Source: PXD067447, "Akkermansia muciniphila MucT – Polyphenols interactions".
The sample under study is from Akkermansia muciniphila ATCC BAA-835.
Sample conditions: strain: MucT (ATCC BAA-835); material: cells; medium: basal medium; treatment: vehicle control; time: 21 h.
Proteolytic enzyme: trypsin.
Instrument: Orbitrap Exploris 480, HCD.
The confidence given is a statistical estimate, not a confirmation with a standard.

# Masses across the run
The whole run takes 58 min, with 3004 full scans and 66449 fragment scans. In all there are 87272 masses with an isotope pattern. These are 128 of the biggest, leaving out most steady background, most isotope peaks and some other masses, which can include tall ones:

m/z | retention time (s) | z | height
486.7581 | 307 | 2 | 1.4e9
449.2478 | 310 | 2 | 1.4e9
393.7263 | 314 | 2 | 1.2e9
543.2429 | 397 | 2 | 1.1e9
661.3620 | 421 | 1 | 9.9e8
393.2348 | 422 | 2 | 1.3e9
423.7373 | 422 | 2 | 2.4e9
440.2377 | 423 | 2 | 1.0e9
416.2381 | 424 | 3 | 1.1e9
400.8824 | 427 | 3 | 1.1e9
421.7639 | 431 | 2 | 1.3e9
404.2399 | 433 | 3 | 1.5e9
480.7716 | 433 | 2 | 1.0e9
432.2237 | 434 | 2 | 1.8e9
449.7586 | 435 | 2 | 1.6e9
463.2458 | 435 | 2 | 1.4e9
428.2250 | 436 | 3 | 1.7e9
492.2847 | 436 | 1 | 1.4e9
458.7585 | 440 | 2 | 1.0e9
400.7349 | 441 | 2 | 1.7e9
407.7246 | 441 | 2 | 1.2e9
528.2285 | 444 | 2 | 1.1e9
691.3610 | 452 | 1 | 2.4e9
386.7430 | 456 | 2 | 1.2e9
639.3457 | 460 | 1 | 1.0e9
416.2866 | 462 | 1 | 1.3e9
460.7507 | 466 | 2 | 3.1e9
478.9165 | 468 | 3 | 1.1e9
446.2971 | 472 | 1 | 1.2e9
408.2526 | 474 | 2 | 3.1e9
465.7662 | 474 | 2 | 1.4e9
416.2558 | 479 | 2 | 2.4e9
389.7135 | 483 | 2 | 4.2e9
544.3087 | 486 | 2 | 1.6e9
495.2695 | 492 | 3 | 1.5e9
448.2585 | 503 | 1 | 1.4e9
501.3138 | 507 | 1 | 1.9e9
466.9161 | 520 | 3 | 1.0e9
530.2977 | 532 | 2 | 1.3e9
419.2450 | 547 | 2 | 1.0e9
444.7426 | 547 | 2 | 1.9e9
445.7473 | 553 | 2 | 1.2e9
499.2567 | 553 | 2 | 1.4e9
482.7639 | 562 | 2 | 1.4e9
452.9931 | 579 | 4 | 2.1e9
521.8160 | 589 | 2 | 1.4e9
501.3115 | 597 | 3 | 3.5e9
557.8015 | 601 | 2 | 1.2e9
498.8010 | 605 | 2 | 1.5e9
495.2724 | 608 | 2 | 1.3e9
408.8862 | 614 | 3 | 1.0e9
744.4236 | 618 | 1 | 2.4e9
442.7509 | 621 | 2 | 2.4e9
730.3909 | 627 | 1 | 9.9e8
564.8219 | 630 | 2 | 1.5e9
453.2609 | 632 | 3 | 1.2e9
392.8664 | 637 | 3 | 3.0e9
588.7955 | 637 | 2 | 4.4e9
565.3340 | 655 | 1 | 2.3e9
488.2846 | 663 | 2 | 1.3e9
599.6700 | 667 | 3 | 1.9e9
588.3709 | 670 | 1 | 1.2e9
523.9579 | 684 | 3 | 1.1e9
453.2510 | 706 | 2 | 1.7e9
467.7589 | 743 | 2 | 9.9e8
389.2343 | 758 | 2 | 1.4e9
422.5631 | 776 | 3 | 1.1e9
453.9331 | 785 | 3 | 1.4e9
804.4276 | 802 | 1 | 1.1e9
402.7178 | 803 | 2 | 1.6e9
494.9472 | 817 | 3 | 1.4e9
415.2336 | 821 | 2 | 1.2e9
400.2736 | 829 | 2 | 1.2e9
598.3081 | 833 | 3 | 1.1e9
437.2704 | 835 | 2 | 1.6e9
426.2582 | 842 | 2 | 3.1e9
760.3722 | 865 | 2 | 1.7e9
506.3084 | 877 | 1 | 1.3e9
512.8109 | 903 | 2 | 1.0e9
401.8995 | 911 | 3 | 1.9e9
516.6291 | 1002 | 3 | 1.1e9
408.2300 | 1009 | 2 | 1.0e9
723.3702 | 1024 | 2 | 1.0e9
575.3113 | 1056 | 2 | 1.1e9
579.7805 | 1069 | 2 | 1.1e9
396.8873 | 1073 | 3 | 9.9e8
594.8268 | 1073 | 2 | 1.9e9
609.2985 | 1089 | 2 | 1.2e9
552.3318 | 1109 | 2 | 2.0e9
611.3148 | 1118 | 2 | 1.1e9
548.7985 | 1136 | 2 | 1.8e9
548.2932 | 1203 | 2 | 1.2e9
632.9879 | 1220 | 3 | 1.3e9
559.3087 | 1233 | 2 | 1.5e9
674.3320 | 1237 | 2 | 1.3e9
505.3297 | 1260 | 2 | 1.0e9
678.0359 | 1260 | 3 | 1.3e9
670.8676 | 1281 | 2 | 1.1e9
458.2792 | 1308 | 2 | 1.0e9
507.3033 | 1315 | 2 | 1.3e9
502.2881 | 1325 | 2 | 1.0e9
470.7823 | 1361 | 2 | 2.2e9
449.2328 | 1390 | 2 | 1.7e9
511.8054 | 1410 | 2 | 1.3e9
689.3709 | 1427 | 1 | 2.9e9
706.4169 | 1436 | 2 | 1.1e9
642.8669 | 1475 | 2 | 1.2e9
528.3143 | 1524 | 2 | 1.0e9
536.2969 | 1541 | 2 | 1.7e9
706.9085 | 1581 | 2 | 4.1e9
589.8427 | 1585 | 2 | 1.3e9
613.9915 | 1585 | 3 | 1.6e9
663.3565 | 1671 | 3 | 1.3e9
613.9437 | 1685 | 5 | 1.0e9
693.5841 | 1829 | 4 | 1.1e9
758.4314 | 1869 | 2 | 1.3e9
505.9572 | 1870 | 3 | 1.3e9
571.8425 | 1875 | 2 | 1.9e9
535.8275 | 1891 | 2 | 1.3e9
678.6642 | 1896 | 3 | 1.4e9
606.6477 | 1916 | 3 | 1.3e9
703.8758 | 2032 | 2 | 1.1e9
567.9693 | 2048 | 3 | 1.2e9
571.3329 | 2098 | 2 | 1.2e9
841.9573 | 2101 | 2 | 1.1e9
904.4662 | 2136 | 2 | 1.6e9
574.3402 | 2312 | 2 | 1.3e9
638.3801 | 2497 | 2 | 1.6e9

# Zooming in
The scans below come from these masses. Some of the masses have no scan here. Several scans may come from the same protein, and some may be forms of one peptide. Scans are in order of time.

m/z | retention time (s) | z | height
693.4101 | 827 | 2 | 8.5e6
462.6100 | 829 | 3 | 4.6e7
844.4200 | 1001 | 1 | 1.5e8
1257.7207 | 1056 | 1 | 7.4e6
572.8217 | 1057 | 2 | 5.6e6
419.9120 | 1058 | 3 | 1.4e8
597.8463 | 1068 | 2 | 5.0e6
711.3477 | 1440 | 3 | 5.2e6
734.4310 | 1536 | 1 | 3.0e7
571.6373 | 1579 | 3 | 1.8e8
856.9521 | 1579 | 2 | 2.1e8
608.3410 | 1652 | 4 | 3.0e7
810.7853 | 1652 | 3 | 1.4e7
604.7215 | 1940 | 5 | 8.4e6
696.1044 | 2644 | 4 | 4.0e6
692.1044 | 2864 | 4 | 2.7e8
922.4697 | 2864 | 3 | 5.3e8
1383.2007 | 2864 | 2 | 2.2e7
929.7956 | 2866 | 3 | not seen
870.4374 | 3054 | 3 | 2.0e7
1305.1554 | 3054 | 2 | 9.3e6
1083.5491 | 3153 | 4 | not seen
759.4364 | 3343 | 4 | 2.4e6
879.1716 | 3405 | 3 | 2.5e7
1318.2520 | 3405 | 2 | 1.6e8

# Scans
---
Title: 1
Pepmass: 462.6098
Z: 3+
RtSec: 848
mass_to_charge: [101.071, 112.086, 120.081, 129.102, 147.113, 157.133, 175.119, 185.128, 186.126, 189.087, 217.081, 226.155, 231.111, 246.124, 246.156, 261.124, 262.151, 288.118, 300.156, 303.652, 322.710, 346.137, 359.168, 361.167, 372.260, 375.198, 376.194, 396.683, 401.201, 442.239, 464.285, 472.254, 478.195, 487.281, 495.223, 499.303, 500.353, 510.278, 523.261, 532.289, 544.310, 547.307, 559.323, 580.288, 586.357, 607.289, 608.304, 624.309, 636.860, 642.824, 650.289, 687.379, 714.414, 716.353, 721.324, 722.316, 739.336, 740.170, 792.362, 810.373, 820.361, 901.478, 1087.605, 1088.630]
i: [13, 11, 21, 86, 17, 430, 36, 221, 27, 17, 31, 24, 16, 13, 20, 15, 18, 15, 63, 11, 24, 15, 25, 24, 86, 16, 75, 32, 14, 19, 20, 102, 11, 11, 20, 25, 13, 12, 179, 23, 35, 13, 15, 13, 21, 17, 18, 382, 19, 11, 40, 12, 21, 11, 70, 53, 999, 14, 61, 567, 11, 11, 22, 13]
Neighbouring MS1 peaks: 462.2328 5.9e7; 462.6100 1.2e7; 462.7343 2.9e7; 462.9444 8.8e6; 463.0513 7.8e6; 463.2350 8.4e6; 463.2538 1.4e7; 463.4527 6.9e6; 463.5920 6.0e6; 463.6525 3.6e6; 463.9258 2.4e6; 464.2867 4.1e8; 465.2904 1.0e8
Proposed peptide: IGKPYIQVDPKK, high
Annotation: 147.113 y1, 372.260 y3, 487.281 y4, 586.357 y5, 714.414 y6, 1087.605 y9, 544.310 y9(2+), 636.860 y11(2+), 559.323 b5, 129.102 y1-18, 547.307 b10-18(2+), 101.071 imm. Q
Looks chimeric with: LADTFNSR, charge 2, m/z 462.23; its peaks: 175.119 y1, 185.128 b2, 262.151 y2, 300.156 b3, 376.194 y3, 401.201 b4, 523.261 y4, 624.309 y5, 739.336 y6, 810.373 y7

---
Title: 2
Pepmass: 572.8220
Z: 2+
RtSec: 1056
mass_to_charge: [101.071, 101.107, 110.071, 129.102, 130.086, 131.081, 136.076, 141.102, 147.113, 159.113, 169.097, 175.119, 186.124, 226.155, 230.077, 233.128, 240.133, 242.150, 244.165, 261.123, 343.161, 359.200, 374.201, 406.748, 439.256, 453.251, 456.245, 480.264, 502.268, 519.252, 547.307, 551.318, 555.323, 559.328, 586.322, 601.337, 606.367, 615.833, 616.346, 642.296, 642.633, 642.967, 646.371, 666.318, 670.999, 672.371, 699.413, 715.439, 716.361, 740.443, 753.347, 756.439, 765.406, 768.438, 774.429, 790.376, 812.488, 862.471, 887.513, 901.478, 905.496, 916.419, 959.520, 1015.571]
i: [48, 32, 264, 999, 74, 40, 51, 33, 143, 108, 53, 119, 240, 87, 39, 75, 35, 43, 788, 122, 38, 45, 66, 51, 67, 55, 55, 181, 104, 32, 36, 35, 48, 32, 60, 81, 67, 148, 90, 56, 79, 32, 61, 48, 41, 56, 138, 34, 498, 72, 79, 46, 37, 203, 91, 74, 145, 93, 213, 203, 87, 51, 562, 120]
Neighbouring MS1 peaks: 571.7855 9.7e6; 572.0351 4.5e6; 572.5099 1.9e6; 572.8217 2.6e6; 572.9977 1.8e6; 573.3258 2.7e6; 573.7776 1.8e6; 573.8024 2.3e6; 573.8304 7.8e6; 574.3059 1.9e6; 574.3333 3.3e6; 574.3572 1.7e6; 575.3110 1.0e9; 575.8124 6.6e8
Proposed peptide: GKPYIQVDPK, very high
Annotation: 147.113 y1, 244.165 y2, 586.322 y5, 862.471 y7, 959.520 y8, 480.264 y8(2+), 186.124 b2, 559.328 b5, 901.478 b8, 129.102 y1-18, 130.086 y1-17, 226.155 y2-18, 169.097 b2-17, 768.438 b7-18, 343.161 int QVD, 456.245 int IQVD, 502.268 int PYIQ, 601.337 int PYIQV, 716.361 int PYIQVD, 101.071 imm. Q, 101.107 imm. K, 136.076 imm. Y

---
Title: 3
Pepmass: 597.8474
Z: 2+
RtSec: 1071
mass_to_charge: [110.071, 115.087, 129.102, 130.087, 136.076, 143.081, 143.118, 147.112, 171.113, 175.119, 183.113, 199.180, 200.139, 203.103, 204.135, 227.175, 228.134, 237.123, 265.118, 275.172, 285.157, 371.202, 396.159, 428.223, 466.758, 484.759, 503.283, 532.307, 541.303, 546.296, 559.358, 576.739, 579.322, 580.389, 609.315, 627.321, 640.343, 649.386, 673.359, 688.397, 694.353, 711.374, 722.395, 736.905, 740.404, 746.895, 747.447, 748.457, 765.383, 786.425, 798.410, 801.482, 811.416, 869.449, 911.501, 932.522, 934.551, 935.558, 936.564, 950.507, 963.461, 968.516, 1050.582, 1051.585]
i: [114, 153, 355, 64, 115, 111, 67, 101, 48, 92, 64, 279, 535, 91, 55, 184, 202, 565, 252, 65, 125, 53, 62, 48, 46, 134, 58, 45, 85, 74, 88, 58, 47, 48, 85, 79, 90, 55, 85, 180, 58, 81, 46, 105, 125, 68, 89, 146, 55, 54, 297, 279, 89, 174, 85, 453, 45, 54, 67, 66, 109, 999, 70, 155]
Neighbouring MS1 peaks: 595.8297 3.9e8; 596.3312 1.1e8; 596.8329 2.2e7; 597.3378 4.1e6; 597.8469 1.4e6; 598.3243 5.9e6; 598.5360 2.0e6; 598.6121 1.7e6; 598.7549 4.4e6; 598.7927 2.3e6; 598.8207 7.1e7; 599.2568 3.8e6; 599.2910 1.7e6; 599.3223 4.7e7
Proposed peptide: IIVELNAAHSK, very high
Annotation: 147.112 y1, 371.202 y3, 627.321 y6, 740.404 y7, 869.449 y8, 968.516 y9, 484.759 y9(2+), 541.303 y10(2+), 227.175 b2, 129.102 y1-18, 130.087 y1-17, 609.315 y6-18, 722.395 y7-18, 950.507 y9-18, 199.180 a2, 110.071 imm. H
Looks chimeric with: NIGISAHIDAGK, charge 2, m/z 598.33; its peaks: 204.135 y2, 228.134 b2, 275.172 y3, 285.157 b3, 503.283 y5, 640.343 y6, 711.374 y7, 798.410 y8

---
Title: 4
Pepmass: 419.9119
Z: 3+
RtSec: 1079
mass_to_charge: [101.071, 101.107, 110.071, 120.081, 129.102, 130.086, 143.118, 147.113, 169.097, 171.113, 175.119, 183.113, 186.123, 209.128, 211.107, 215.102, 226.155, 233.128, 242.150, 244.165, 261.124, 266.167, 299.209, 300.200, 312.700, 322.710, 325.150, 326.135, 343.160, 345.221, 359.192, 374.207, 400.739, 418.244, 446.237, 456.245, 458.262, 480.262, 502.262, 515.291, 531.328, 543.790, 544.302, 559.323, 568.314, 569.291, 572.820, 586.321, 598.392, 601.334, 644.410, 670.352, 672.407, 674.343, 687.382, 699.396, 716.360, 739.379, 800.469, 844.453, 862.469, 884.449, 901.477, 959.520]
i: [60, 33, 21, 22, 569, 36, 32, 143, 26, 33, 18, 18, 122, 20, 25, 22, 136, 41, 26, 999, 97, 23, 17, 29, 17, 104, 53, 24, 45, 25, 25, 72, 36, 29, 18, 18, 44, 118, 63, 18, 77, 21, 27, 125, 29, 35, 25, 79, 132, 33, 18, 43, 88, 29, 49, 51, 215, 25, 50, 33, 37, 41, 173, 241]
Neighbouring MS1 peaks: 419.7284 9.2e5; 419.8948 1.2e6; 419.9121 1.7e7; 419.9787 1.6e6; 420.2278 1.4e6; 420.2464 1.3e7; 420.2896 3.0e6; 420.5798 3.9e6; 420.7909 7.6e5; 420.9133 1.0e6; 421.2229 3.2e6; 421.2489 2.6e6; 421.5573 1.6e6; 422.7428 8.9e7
Relative to scan 2, this peptide measures about 113.08 Da heavier. The two peak together, so the shorter may have broken off the longer in the ion source. Recurring here: scan 2's y1, y2, y5, y7, y8 and y8(2+). Moved by the same mass: that scan's b2 to 299.209 (b3 here), b5 to 672.407 (b6 here).
Proposed peptide: IGKPYIQVDPK, very high
Annotation: 147.113 y1, 244.165 y2, 359.192 y3, 458.262 y4, 586.321 y5, 699.396 y6, 862.469 y7, 959.520 y8, 480.262 y8(2+), 572.820 y10(2+), 171.113 b2, 299.209 b3, 559.323 b5, 672.407 b6, 800.469 b7, 400.739 b7(2+), 129.102 y1-18, 130.086 y1-17, 226.155 y2-18, 568.314 y5-18, 569.291 y5-17, 844.453 y7-18, 143.118 a2, 531.328 a5, 644.410 a6, 186.123 int GK, 215.102 int VD, 233.128 int PY-28, 242.150 int IQ, 261.124 int PY, 343.160 int QVD, 374.207 int PYI, 446.237 int GKPY, 456.245 int IQVD, 502.262 int PYIQ, 601.334 int PYIQV, 716.360 int PYIQVD, 101.071 imm. Q, 101.107 imm. K

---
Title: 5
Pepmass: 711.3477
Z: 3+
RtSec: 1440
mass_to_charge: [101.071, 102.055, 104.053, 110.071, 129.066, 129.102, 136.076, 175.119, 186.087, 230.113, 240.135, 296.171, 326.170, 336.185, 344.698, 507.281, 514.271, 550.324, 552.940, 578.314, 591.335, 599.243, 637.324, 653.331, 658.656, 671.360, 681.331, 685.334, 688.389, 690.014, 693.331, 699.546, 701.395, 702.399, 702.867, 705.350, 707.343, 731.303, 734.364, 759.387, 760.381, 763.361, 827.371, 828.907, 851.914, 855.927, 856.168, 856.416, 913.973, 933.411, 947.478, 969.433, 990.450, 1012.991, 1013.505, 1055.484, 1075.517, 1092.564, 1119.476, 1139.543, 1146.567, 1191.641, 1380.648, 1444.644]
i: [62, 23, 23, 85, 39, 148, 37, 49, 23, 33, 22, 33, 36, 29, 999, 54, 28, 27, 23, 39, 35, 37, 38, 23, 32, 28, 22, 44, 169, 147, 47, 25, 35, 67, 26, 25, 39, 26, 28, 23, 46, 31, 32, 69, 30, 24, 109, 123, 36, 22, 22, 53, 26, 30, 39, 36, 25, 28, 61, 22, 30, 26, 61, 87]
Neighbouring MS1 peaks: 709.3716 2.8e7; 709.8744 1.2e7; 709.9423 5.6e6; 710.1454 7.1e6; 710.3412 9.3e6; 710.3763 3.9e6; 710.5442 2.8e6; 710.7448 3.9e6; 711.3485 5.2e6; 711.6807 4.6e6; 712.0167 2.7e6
Proposed peptide: SAM[Oxidation]GLHDVYEPLDPPYRR, very high
Annotation: 175.119 y1, 591.335 y4, 296.171 y4(2+), 688.389 y5, 344.698 y5(2+), 507.281 y8(2+), 653.331 y10(2+), 702.867 y11(2+), 760.381 y12(2+), 828.907 y13(2+), 658.656 y16(3+), 827.371 b8, 1119.476 b10, 1444.644 b13, 671.360 y5-17, 336.185 y5-17(2+), 1055.484 b10-64, 1380.648 b13-64, 690.014 precursor-64(3+), 326.170 int PLD, 102.055 imm. E, 104.053 imm. M, 110.071 imm. H, 136.076 imm. Y

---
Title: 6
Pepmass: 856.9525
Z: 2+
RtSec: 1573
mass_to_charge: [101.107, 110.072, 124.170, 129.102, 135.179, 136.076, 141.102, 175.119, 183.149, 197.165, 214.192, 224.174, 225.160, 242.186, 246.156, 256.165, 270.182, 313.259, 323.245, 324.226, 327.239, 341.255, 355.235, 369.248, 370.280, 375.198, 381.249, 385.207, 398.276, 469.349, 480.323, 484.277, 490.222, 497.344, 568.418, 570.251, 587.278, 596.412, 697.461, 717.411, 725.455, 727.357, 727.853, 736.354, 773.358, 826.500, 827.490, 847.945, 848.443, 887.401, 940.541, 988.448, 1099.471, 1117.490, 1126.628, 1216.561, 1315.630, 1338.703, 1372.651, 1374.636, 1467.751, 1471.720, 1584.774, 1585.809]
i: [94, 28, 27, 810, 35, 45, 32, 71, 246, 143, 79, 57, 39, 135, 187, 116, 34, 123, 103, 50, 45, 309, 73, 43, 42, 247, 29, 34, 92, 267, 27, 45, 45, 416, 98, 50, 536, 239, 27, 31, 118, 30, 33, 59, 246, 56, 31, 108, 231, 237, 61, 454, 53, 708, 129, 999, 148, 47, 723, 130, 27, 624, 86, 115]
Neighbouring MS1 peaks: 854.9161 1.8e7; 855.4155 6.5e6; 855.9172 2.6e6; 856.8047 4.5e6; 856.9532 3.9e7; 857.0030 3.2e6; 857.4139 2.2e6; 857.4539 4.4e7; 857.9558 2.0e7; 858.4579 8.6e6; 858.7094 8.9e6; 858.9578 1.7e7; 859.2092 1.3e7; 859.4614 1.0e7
Proposed peptide: KIVGVVETNWPDEAR, very high
Annotation: 175.119 y1, 246.156 y2, 375.198 y3, 490.222 y4, 587.278 y5, 773.358 y6, 887.401 y7, 988.448 y8, 1117.490 y9, 1216.561 y10, 1315.630 y11, 1372.651 y12, 1471.720 y13, 242.186 b2, 341.255 b3, 398.276 b4, 497.344 b5, 596.412 b6, 725.455 b7, 826.500 b8, 940.541 b9, 1126.628 b10, 1338.703 b12, 1467.751 b13, 570.251 y5-17, 1099.471 y9-18, 727.357 y13-18(2+), 727.853 y13-17(2+), 224.174 b2-18, 225.160 b2-17, 323.245 b3-18, 324.226 b3-17, 381.249 b4-17, 480.323 b5-17, 101.107 a1, 214.192 a2, 313.259 a3, 370.280 a4, 469.349 a5, 568.418 a6, 697.461 a7, 847.945 precursor-18(2+), 848.443 precursor-17(2+), 256.165 int VGV, 270.182 int IVG, 355.235 int VGVV, 369.248 int IVGV, 385.207 int GVVE

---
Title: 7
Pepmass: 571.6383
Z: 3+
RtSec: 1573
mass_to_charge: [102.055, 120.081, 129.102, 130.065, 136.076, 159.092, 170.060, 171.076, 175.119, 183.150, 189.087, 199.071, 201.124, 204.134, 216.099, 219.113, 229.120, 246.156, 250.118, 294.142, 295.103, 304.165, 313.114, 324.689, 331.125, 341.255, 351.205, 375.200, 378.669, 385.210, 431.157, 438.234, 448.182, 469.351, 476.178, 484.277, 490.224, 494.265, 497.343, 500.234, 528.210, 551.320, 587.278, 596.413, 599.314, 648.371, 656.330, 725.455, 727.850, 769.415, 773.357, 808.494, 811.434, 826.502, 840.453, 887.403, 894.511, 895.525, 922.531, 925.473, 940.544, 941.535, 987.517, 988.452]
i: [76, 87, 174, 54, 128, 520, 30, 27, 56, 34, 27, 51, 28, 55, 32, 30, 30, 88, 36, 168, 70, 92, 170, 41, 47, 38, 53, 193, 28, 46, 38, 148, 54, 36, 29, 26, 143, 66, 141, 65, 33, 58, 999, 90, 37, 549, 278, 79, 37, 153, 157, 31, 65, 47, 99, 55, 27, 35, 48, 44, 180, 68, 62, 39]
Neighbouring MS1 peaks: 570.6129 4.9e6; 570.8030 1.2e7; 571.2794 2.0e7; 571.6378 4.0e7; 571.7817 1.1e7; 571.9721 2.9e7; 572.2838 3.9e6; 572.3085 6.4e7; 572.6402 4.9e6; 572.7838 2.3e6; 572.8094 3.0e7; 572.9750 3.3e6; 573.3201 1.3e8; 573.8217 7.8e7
The same neutral mass as scan 6, in a different charge state and at about the same time. Recurring here: that scan's y1, y2, y3, y4, y5, y6, y7 and y8.
Proposed peptide: KIVGVVETNWPDEAR, very high
Annotation: 175.119 y1, 246.156 y2, 375.200 y3, 490.224 y4, 587.278 y5, 294.142 y5(2+), 773.357 y6, 887.403 y7, 988.452 y8, 341.255 b3, 497.343 b5, 596.413 b6, 725.455 b7, 826.502 b8, 940.544 b9, 378.669 y6-17(2+), 727.850 y13-17(2+), 808.494 b8-18, 922.531 b9-18, 469.351 a5, 201.124 int VE-28, 216.099 int TN, 229.120 int VE, 385.210 int GVVE, 528.210 int WPDE, 102.055 imm. E, 159.092 imm. W
Looks chimeric with: ESNYPLSFGK, charge 2, m/z 571.28; its peaks: 204.134 y2, 331.125 b3, 351.205 y3, 438.234 y4, 551.320 y5, 648.371 y6, 811.434 y7, 925.473 y8

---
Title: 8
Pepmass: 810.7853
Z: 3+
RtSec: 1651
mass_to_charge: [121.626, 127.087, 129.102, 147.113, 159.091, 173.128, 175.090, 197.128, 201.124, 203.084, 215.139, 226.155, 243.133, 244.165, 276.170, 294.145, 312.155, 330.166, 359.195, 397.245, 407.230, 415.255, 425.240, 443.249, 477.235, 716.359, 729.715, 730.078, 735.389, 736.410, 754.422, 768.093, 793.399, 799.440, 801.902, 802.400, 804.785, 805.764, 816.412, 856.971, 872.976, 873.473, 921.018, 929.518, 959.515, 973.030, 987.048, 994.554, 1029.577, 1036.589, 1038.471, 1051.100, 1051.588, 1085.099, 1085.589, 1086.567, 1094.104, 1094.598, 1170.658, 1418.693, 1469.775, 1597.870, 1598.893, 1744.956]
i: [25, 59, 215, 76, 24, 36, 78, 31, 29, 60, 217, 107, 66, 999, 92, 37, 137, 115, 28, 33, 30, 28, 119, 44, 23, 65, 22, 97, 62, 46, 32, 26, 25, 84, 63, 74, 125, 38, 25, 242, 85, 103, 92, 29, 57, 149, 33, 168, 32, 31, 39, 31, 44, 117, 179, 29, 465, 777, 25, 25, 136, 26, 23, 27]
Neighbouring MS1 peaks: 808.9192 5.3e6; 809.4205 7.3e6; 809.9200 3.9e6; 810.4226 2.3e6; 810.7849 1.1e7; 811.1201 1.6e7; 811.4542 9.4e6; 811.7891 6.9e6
Against scan 4, the neutral mass is about 1172.62 Da heavier. The peaks in common include scan 4's y1, y2, y3 and y8. Shifted by that mass, divided by the ion's charge: scan 4's b7(2+) to 987.048 (b17(2+) here).
Proposed peptide: EISIFKPSDRIGKPYIQVDPK, very high
Annotation: 147.113 y1, 244.165 y2, 359.195 y3, 959.515 y8, 856.971 y15(2+), 921.018 y16(2+), 994.554 y17(2+), 1051.100 y18(2+), 1094.598 y19(2+), 730.078 y19(3+), 243.133 b2, 330.166 b3, 443.249 b4, 736.410 b13(2+), 987.048 b17(2+), 1036.589 b18(2+), 1094.104 b19(2+), 129.102 y1-18, 226.155 y2-18, 1597.870 y14-18, 799.440 y14-18(2+), 312.155 b3-18, 425.240 b4-18, 1085.099 b19-18(2+), 1085.589 b19-17(2+), 215.139 a2, 415.255 a4, 804.785 precursor-18(3+), 173.128 int IS-28, 201.124 int IS, 276.170 int FK, 716.359 int PYIQVD

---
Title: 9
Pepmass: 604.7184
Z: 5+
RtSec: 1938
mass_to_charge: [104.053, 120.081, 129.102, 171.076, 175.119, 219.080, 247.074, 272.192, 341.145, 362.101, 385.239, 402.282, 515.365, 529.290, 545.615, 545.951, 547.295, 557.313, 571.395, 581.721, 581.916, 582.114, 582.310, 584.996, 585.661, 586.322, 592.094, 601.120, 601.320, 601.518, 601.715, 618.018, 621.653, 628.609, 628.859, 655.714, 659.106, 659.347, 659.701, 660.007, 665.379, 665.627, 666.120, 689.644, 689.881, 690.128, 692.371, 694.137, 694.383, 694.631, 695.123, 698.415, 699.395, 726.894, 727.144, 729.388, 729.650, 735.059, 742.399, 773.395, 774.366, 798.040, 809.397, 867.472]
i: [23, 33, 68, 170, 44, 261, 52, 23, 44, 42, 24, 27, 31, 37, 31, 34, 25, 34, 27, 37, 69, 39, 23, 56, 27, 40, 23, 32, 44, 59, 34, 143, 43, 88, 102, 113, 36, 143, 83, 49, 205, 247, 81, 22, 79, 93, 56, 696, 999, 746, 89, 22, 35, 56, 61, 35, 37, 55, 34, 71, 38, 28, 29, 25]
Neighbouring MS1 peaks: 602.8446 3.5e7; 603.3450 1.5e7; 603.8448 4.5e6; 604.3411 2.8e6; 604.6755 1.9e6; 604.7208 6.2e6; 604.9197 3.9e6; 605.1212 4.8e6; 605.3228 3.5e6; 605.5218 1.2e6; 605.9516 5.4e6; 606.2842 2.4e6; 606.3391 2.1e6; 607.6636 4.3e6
Proposed peptide: DMDFFRDKLVLRPSEISNSPEVIRR, high
Annotation: 175.119 y1, 272.192 y4(2+), 385.239 y6(2+), 529.290 y9(2+), 742.399 y13(2+), 547.295 y14(3+), 584.996 y15(3+), 618.018 y16(3+), 655.714 y17(3+), 698.415 y18(3+), 247.074 b2, 362.101 b3, 219.080 a2, 601.120 precursor-18(5+), 601.320 precursor-17(5+), 104.053 imm. M, 120.081 imm. F, 601.518 precursor-17(5+) 13C, 601.715 precursor-17(5+) 13C2

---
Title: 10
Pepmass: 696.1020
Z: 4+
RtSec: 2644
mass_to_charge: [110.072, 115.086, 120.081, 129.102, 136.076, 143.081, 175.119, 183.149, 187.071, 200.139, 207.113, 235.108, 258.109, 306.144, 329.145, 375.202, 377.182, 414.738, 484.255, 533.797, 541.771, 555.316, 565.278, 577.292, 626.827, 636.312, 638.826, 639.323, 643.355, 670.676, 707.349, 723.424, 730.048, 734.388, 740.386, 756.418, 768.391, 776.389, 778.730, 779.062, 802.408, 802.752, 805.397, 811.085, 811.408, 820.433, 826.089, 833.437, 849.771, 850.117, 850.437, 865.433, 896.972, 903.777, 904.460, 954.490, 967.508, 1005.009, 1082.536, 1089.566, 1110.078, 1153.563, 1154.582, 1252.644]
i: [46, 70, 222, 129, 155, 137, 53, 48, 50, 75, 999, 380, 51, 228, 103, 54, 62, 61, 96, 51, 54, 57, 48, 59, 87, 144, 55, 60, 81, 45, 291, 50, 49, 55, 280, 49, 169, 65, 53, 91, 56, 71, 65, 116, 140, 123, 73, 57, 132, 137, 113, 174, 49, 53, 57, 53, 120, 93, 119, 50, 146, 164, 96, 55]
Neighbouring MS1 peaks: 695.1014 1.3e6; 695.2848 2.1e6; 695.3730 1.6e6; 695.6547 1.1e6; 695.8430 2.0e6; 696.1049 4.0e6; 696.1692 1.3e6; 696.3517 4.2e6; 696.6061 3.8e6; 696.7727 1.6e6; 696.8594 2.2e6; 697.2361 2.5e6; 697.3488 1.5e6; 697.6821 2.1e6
Proposed peptide: SFAAADPLTDKIGQNVADFLAADM[Oxidation]KR, very high
Annotation: 175.119 y1, 565.278 y4, 636.312 y5, 707.349 y6, 820.433 y7, 967.508 y8, 484.255 y8(2+), 1082.536 y9, 541.771 y9(2+), 1153.563 y10, 577.292 y10(2+), 1252.644 y11, 626.827 y11(2+), 776.389 y14(2+), 896.972 y16(2+), 954.490 y17(2+), 1005.009 y18(2+), 1110.078 y20(2+), 740.386 y20(3+), 778.730 y21(3+), 802.408 y22(3+), 826.089 y23(3+), 849.771 y24(3+), 235.108 b2, 306.144 b3, 377.182 b4, 850.437 b17(2+), 643.355 y6-64, 1089.566 y10-64, 207.113 a2, 115.086 int AA-28, 143.081 int AA, 187.071 int AD, 258.109 int AAD, 329.145 int AAAD, 555.316 int PLTDK, 120.081 imm. F, 779.062 y21(3+) 13C

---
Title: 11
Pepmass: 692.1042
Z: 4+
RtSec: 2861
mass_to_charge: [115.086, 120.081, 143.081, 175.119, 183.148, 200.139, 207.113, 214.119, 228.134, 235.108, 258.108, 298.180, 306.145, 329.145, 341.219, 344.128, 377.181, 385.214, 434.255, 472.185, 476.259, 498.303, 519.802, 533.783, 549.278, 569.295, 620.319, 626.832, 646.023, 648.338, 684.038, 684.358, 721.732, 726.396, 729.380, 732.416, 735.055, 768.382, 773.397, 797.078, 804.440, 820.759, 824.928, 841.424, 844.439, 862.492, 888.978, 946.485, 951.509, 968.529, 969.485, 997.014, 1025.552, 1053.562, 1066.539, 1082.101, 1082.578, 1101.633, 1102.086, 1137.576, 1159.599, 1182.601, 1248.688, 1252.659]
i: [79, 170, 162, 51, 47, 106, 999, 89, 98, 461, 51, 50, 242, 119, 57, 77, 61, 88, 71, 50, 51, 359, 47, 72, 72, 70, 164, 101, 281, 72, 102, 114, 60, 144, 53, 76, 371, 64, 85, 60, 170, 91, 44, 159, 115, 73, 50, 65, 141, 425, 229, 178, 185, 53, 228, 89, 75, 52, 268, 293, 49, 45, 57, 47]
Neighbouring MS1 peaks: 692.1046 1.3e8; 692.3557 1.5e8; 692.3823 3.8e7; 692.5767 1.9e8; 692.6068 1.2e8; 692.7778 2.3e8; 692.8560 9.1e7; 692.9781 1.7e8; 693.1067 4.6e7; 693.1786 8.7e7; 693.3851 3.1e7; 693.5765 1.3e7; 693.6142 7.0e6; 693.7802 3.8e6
Compared with scan 10, this peptide measures about 15.99 Da lighter. Recurring here: that scan's b2, b3, b4 and y1. Shifted by that mass, divided by the ion's charge: that scan's y4 to 549.278, y5 to 620.319, y7 to 804.440, y8 to 951.509, y8(2+) to 476.259.
Proposed peptide: SFAAADPLTDKIGQNVADFLAADMKR, very high
Annotation: 175.119 y1, 434.255 y3, 549.278 y4, 620.319 y5, 804.440 y7, 951.509 y8, 476.259 y8(2+), 1066.539 y9, 1137.576 y10, 569.295 y10(2+), 768.382 y14(2+), 824.928 y15(2+), 888.978 y16(2+), 946.485 y17(2+), 997.014 y18(2+), 1053.562 y19(2+), 1102.086 y20(2+), 735.055 y20(3+), 1159.599 y21(2+), 797.078 y22(3+), 820.759 y23(3+), 844.439 y24(3+), 235.108 b2, 306.145 b3, 377.181 b4, 841.424 b17-18(2+), 207.113 a2, 115.086 int AA-28, 143.081 int AA, 214.119 int NV, 258.108 int AAD, 329.145 int AAAD, 120.081 imm. F
Looks chimeric with: RLDIPMDQVNLLNPDFLSKFTSETGKILPR, charge 5, m/z 692.38; its peaks: 498.303 b4, 726.396 b6, 969.485 b8, 1101.633 y10, 1182.601 b10, 1248.688 y11

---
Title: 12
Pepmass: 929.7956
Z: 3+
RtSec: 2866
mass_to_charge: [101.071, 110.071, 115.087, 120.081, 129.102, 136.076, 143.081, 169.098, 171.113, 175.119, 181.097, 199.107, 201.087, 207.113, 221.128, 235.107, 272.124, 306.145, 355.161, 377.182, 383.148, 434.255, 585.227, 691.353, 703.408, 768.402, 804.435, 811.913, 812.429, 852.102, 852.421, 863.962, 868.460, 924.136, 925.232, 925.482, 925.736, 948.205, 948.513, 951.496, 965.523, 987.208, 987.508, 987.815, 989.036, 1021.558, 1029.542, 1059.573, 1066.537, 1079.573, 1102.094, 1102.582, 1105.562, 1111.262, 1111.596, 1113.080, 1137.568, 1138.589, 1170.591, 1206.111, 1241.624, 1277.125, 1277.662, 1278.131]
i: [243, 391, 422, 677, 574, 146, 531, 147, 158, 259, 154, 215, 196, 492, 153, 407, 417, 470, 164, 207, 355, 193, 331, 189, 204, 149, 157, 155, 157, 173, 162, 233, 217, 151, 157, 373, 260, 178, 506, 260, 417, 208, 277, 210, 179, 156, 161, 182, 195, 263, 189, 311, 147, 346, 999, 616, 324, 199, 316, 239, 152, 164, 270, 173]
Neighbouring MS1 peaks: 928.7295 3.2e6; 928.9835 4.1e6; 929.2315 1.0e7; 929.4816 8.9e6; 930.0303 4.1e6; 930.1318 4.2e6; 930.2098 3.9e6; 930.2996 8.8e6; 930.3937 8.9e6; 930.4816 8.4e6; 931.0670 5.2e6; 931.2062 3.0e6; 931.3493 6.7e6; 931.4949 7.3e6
Proposed peptide: SFAAADPLTDKIGQNVADFLAADMKR plus a sodium ion in place of a proton (+21.982 Da), site not determined, low
Annotation: 175.119 y1, 434.255 y3, 691.353 y6, 804.435 y7, 951.496 y8, 1066.537 y9, 1137.568 y10, 1113.080 y20(2+), 1170.591 y21(2+), 1206.111 y22(2+), 1241.624 y23(2+), 1277.125 y24(2+), 235.107 b2, 306.145 b3, 377.182 b4, 852.421 b17-18(2+), 207.113 a2, 924.136 precursor-17(3+), 355.161 int AADP, 101.071 imm. Q, 120.081 imm. F

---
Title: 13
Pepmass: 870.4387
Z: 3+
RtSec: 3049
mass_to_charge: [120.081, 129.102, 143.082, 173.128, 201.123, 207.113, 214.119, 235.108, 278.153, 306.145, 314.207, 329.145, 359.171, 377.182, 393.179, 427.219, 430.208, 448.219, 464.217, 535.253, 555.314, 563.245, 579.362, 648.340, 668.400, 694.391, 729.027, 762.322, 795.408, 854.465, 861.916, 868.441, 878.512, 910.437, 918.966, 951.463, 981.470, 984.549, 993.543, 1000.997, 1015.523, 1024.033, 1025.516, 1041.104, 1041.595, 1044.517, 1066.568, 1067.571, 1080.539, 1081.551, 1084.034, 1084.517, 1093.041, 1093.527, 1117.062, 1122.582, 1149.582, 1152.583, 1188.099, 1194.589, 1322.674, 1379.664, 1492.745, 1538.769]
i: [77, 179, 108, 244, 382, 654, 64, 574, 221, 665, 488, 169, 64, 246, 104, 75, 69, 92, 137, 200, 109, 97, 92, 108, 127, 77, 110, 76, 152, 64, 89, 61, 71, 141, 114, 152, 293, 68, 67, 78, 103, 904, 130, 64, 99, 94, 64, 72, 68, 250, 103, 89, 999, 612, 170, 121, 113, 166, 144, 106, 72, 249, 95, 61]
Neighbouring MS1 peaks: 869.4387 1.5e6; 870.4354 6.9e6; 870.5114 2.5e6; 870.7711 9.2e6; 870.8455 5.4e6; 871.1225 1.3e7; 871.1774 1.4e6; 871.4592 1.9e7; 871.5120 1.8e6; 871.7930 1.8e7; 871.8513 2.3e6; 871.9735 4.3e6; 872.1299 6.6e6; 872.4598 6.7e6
Relative to scan 11, this peptide measures about 156.09 Da lighter. Recurring here: scan 11's b2, b3 and b4. Moved by the same mass: that scan's y3 to 278.153 (y2 here), y4 to 393.179 (y3 here), y5 to 464.217 (y4 here), y7 to 648.340 (y6 here), y8 to 795.408 (y7 here).
Proposed peptide: SFAAADPLTDKIGQNVADFLAADMK, very high
Annotation: 278.153 y2, 393.179 y3, 464.217 y4, 535.253 y5, 648.340 y6, 795.408 y7, 910.437 y8, 981.470 y9, 1080.539 y10, 1194.589 y11, 1379.664 y13, 1492.745 y14, 868.441 y16(2+), 918.966 y17(2+), 1024.033 y19(2+), 1081.551 y20(2+), 1117.062 y21(2+), 1152.583 y22(2+), 1188.099 y23(2+), 235.108 b2, 306.145 b3, 377.182 b4, 448.219 b5, 563.245 b6, 129.102 y1-18, 1015.523 y19-17(2+), 359.171 b4-18, 430.208 b5-18, 207.113 a2, 143.082 int AA, 214.119 int NV, 329.145 int AAAD, 427.219 int DPLT, 555.314 int PLTDK, 668.400 int PLTDKI, 120.081 imm. F
Looks chimeric with: SIIIPSVSFEDTTVEDAIDYLRK, charge 3, m/z 871.12; its peaks: 201.123 b2, 314.207 b3, 579.362 y4, 694.391 y5, 878.512 y7, 993.543 y8, 1122.582 y9, 1538.769 y13

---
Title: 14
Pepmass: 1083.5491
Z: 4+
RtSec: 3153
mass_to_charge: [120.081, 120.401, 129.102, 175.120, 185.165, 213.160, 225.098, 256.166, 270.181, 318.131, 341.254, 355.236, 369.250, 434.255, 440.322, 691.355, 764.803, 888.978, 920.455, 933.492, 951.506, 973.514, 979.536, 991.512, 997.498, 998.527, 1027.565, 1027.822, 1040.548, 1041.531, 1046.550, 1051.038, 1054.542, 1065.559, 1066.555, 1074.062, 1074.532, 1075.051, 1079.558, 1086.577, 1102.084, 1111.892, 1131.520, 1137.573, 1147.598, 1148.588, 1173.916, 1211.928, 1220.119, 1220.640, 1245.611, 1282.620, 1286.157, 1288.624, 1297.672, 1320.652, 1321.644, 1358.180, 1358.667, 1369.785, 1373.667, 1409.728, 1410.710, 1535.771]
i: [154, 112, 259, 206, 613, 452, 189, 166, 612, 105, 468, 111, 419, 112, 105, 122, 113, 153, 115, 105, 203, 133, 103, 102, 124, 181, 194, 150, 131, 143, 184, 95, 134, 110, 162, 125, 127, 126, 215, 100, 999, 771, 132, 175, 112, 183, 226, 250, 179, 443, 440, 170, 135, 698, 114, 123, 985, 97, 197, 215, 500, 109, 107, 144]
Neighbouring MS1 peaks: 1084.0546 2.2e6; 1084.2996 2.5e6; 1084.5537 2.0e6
Against scan 11, this peptide measures about 1565.78 Da heavier. Shared peaks include scan 11's y1, y3, y8, y10, y16(2+) and y20(2+).
Proposed peptide: IVGVVETNWPDEARSFAAADPLTDKIGQNVADFLAADMKR, high
Annotation: 175.120 y1, 434.255 y3, 691.355 y6, 951.506 y8, 1137.573 y10, 1535.771 y14, 888.978 y16(2+), 1102.084 y20(2+), 1079.558 y30(3+), 1111.892 y31(3+), 1173.916 y32(3+), 1211.928 y33(3+), 1245.611 y34(3+), 1288.624 y35(3+), 1321.644 y36(3+), 1373.667 y38(3+), 213.160 b2, 270.181 b3, 369.250 b4, 998.527 b9, 1410.710 b13, 1065.559 b30(3+), 933.492 y8-18, 185.165 a2, 341.254 a4, 256.166 int VGV, 355.236 int VGVV, 120.081 imm. F

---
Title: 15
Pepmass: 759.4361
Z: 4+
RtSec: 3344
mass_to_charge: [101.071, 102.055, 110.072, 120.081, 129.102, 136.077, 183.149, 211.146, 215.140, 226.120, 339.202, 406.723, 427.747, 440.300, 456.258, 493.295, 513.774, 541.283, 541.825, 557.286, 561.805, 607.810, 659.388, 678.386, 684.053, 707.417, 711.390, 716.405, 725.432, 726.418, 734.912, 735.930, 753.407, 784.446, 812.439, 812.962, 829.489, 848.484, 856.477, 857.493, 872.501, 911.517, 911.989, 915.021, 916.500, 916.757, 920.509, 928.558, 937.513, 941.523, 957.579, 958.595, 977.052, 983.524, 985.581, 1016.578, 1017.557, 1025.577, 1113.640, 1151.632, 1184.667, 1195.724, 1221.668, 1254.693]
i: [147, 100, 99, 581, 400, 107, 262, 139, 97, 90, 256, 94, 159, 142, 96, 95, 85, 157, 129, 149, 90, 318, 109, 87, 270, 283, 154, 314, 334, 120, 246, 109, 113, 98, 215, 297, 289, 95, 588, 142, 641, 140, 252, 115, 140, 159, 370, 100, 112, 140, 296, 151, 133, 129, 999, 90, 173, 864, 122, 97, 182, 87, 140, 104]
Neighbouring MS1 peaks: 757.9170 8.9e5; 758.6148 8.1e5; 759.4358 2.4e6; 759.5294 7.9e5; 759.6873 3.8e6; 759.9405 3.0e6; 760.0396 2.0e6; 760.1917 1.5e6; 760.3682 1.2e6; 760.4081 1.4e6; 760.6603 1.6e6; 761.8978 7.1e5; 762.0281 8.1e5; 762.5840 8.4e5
Proposed peptide: RGIIPSTFLPLQSGVGNIANAVLGALGRDK, very high
Annotation: 659.388 y6, 716.405 y7, 829.489 y8, 928.558 y9, 1113.640 y11, 1184.667 y12, 734.912 y15(2+), 784.446 y16(2+), 812.962 y17(2+), 856.477 y18(2+), 920.509 y19(2+), 977.052 y20(2+), 1025.577 y21(2+), 684.053 y21(3+), 440.300 b4, 725.432 b7, 872.501 b8, 985.581 b9, 493.295 b9(2+), 541.825 b10(2+), 1195.724 b11, 129.102 y1-18, 911.989 y19-17(2+), 1016.578 y21-18(2+), 707.417 b7-18, 427.747 b8-18(2+), 183.149 int IP-28, 211.146 int IP, 339.202 int PLQ, 101.071 imm. Q, 120.081 imm. F

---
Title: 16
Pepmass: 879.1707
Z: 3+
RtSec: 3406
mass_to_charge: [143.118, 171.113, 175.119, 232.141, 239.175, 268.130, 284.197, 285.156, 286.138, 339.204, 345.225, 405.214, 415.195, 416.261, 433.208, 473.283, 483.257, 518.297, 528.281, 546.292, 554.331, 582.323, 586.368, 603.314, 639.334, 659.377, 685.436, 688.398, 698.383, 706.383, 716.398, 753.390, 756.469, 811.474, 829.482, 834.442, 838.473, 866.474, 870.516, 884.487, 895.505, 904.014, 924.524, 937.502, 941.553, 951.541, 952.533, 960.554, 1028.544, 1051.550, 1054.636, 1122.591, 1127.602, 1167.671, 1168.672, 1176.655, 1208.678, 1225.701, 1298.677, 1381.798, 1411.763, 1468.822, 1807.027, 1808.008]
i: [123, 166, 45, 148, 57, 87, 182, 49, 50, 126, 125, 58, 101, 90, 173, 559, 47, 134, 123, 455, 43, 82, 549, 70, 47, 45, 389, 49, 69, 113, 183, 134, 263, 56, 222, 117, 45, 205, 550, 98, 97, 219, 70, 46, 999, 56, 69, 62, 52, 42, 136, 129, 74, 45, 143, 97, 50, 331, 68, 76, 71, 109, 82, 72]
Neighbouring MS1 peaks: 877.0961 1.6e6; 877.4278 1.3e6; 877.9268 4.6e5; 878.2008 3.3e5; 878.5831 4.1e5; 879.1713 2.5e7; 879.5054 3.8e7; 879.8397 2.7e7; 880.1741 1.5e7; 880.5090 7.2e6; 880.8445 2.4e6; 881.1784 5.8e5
Proposed peptide: GIIPSTFLPLQSGVGNIANAVLGALGR, very high
Annotation: 175.119 y1, 232.141 y2, 345.225 y3, 416.261 y4, 473.283 y5, 586.368 y6, 685.436 y7, 756.469 y8, 870.516 y9, 941.553 y10, 1054.636 y11, 1168.672 y12, 1225.701 y13, 1381.798 y15, 1468.822 y16, 1807.027 y19, 904.014 y19(2+), 960.554 y20(2+), 1176.655 y24(2+), 171.113 b2, 284.197 b3, 716.398 b7, 829.482 b8, 1167.671 b11, 924.524 y10-17, 1208.678 y13-17, 895.505 y19-17(2+), 951.541 y20-18(2+), 698.383 b7-18, 811.474 b8-18, 143.118 a2, 688.398 a7, 268.130 int PST-18, 285.156 int GNI, 286.138 int PST, 339.204 int PLQ, 433.208 int PSTF, 483.257 int PLQSG, 546.292 int PSTFL, 582.323 int PLQSGV

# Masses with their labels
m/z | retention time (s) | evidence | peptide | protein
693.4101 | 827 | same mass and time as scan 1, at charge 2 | IGKPYIQVDPKK | Succinate CoA transferase (B2UMA1)
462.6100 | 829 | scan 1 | IGKPYIQVDPKK | Succinate CoA transferase (B2UMA1)
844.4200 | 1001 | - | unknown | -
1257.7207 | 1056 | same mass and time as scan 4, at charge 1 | IGKPYIQVDPK | Succinate CoA transferase (B2UMA1)
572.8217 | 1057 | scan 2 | GKPYIQVDPK | Succinate CoA transferase (B2UMA1)
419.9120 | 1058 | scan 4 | IGKPYIQVDPK | Succinate CoA transferase (B2UMA1)
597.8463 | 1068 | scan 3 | IIVELNAAHSK | Succinate CoA transferase (B2UMA1)
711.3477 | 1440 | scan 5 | SAM[Oxidation]GLHDVYEPLDPPYRR | Succinate CoA transferase (B2UMA1)
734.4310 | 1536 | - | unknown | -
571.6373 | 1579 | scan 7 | KIVGVVETNWPDEAR | Succinate CoA transferase (B2UMA1)
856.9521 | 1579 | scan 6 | KIVGVVETNWPDEAR | Succinate CoA transferase (B2UMA1)
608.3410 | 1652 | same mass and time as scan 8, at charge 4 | EISIFKPSDRIGKPYIQVDPK | Succinate CoA transferase (B2UMA1)
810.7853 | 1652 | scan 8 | EISIFKPSDRIGKPYIQVDPK | Succinate CoA transferase (B2UMA1)
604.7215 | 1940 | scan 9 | DMDFFRDKLVLRPSEISNSPEVIRR | Succinate CoA transferase (B2UMA1)
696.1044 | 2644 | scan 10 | SFAAADPLTDKIGQNVADFLAADM[Oxidation]KR | Succinate CoA transferase (B2UMA1)
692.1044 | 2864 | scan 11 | SFAAADPLTDKIGQNVADFLAADMKR | Succinate CoA transferase (B2UMA1)
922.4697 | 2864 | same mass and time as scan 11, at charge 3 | SFAAADPLTDKIGQNVADFLAADMKR | Succinate CoA transferase (B2UMA1)
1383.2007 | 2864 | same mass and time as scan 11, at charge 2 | SFAAADPLTDKIGQNVADFLAADMKR | Succinate CoA transferase (B2UMA1)
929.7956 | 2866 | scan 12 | SFAAADPLTDKIGQNVADFLAADMKR with a sodium ion in place of a proton (+21.982 Da); the site is not settled (only a guess) | Succinate CoA transferase (B2UMA1), if the peptide is right
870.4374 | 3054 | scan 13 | SFAAADPLTDKIGQNVADFLAADMK | Succinate CoA transferase (B2UMA1)
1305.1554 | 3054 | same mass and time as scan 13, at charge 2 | SFAAADPLTDKIGQNVADFLAADMK | Succinate CoA transferase (B2UMA1)
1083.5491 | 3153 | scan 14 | IVGVVETNWPDEARSFAAADPLTDKIGQNVADFLAADMKR | Succinate CoA transferase (B2UMA1)
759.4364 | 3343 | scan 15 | RGIIPSTFLPLQSGVGNIANAVLGALGRDK | Succinate CoA transferase (B2UMA1)
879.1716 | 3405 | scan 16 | GIIPSTFLPLQSGVGNIANAVLGALGR | Succinate CoA transferase (B2UMA1)
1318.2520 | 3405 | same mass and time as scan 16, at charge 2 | GIIPSTFLPLQSGVGNIANAVLGALGR | Succinate CoA transferase (B2UMA1)

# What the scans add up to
- Scans 1, 2, 3, 4, 5, 6, 7, 8, 9, 10, 11, 13, 14, 15 and 16: 13 peptides of Succinate CoA transferase (Amuc_0206, B2UMA1). These scans cover residues 155-274 and 320-344 of its 498 residues. Scan 12 may belong here too.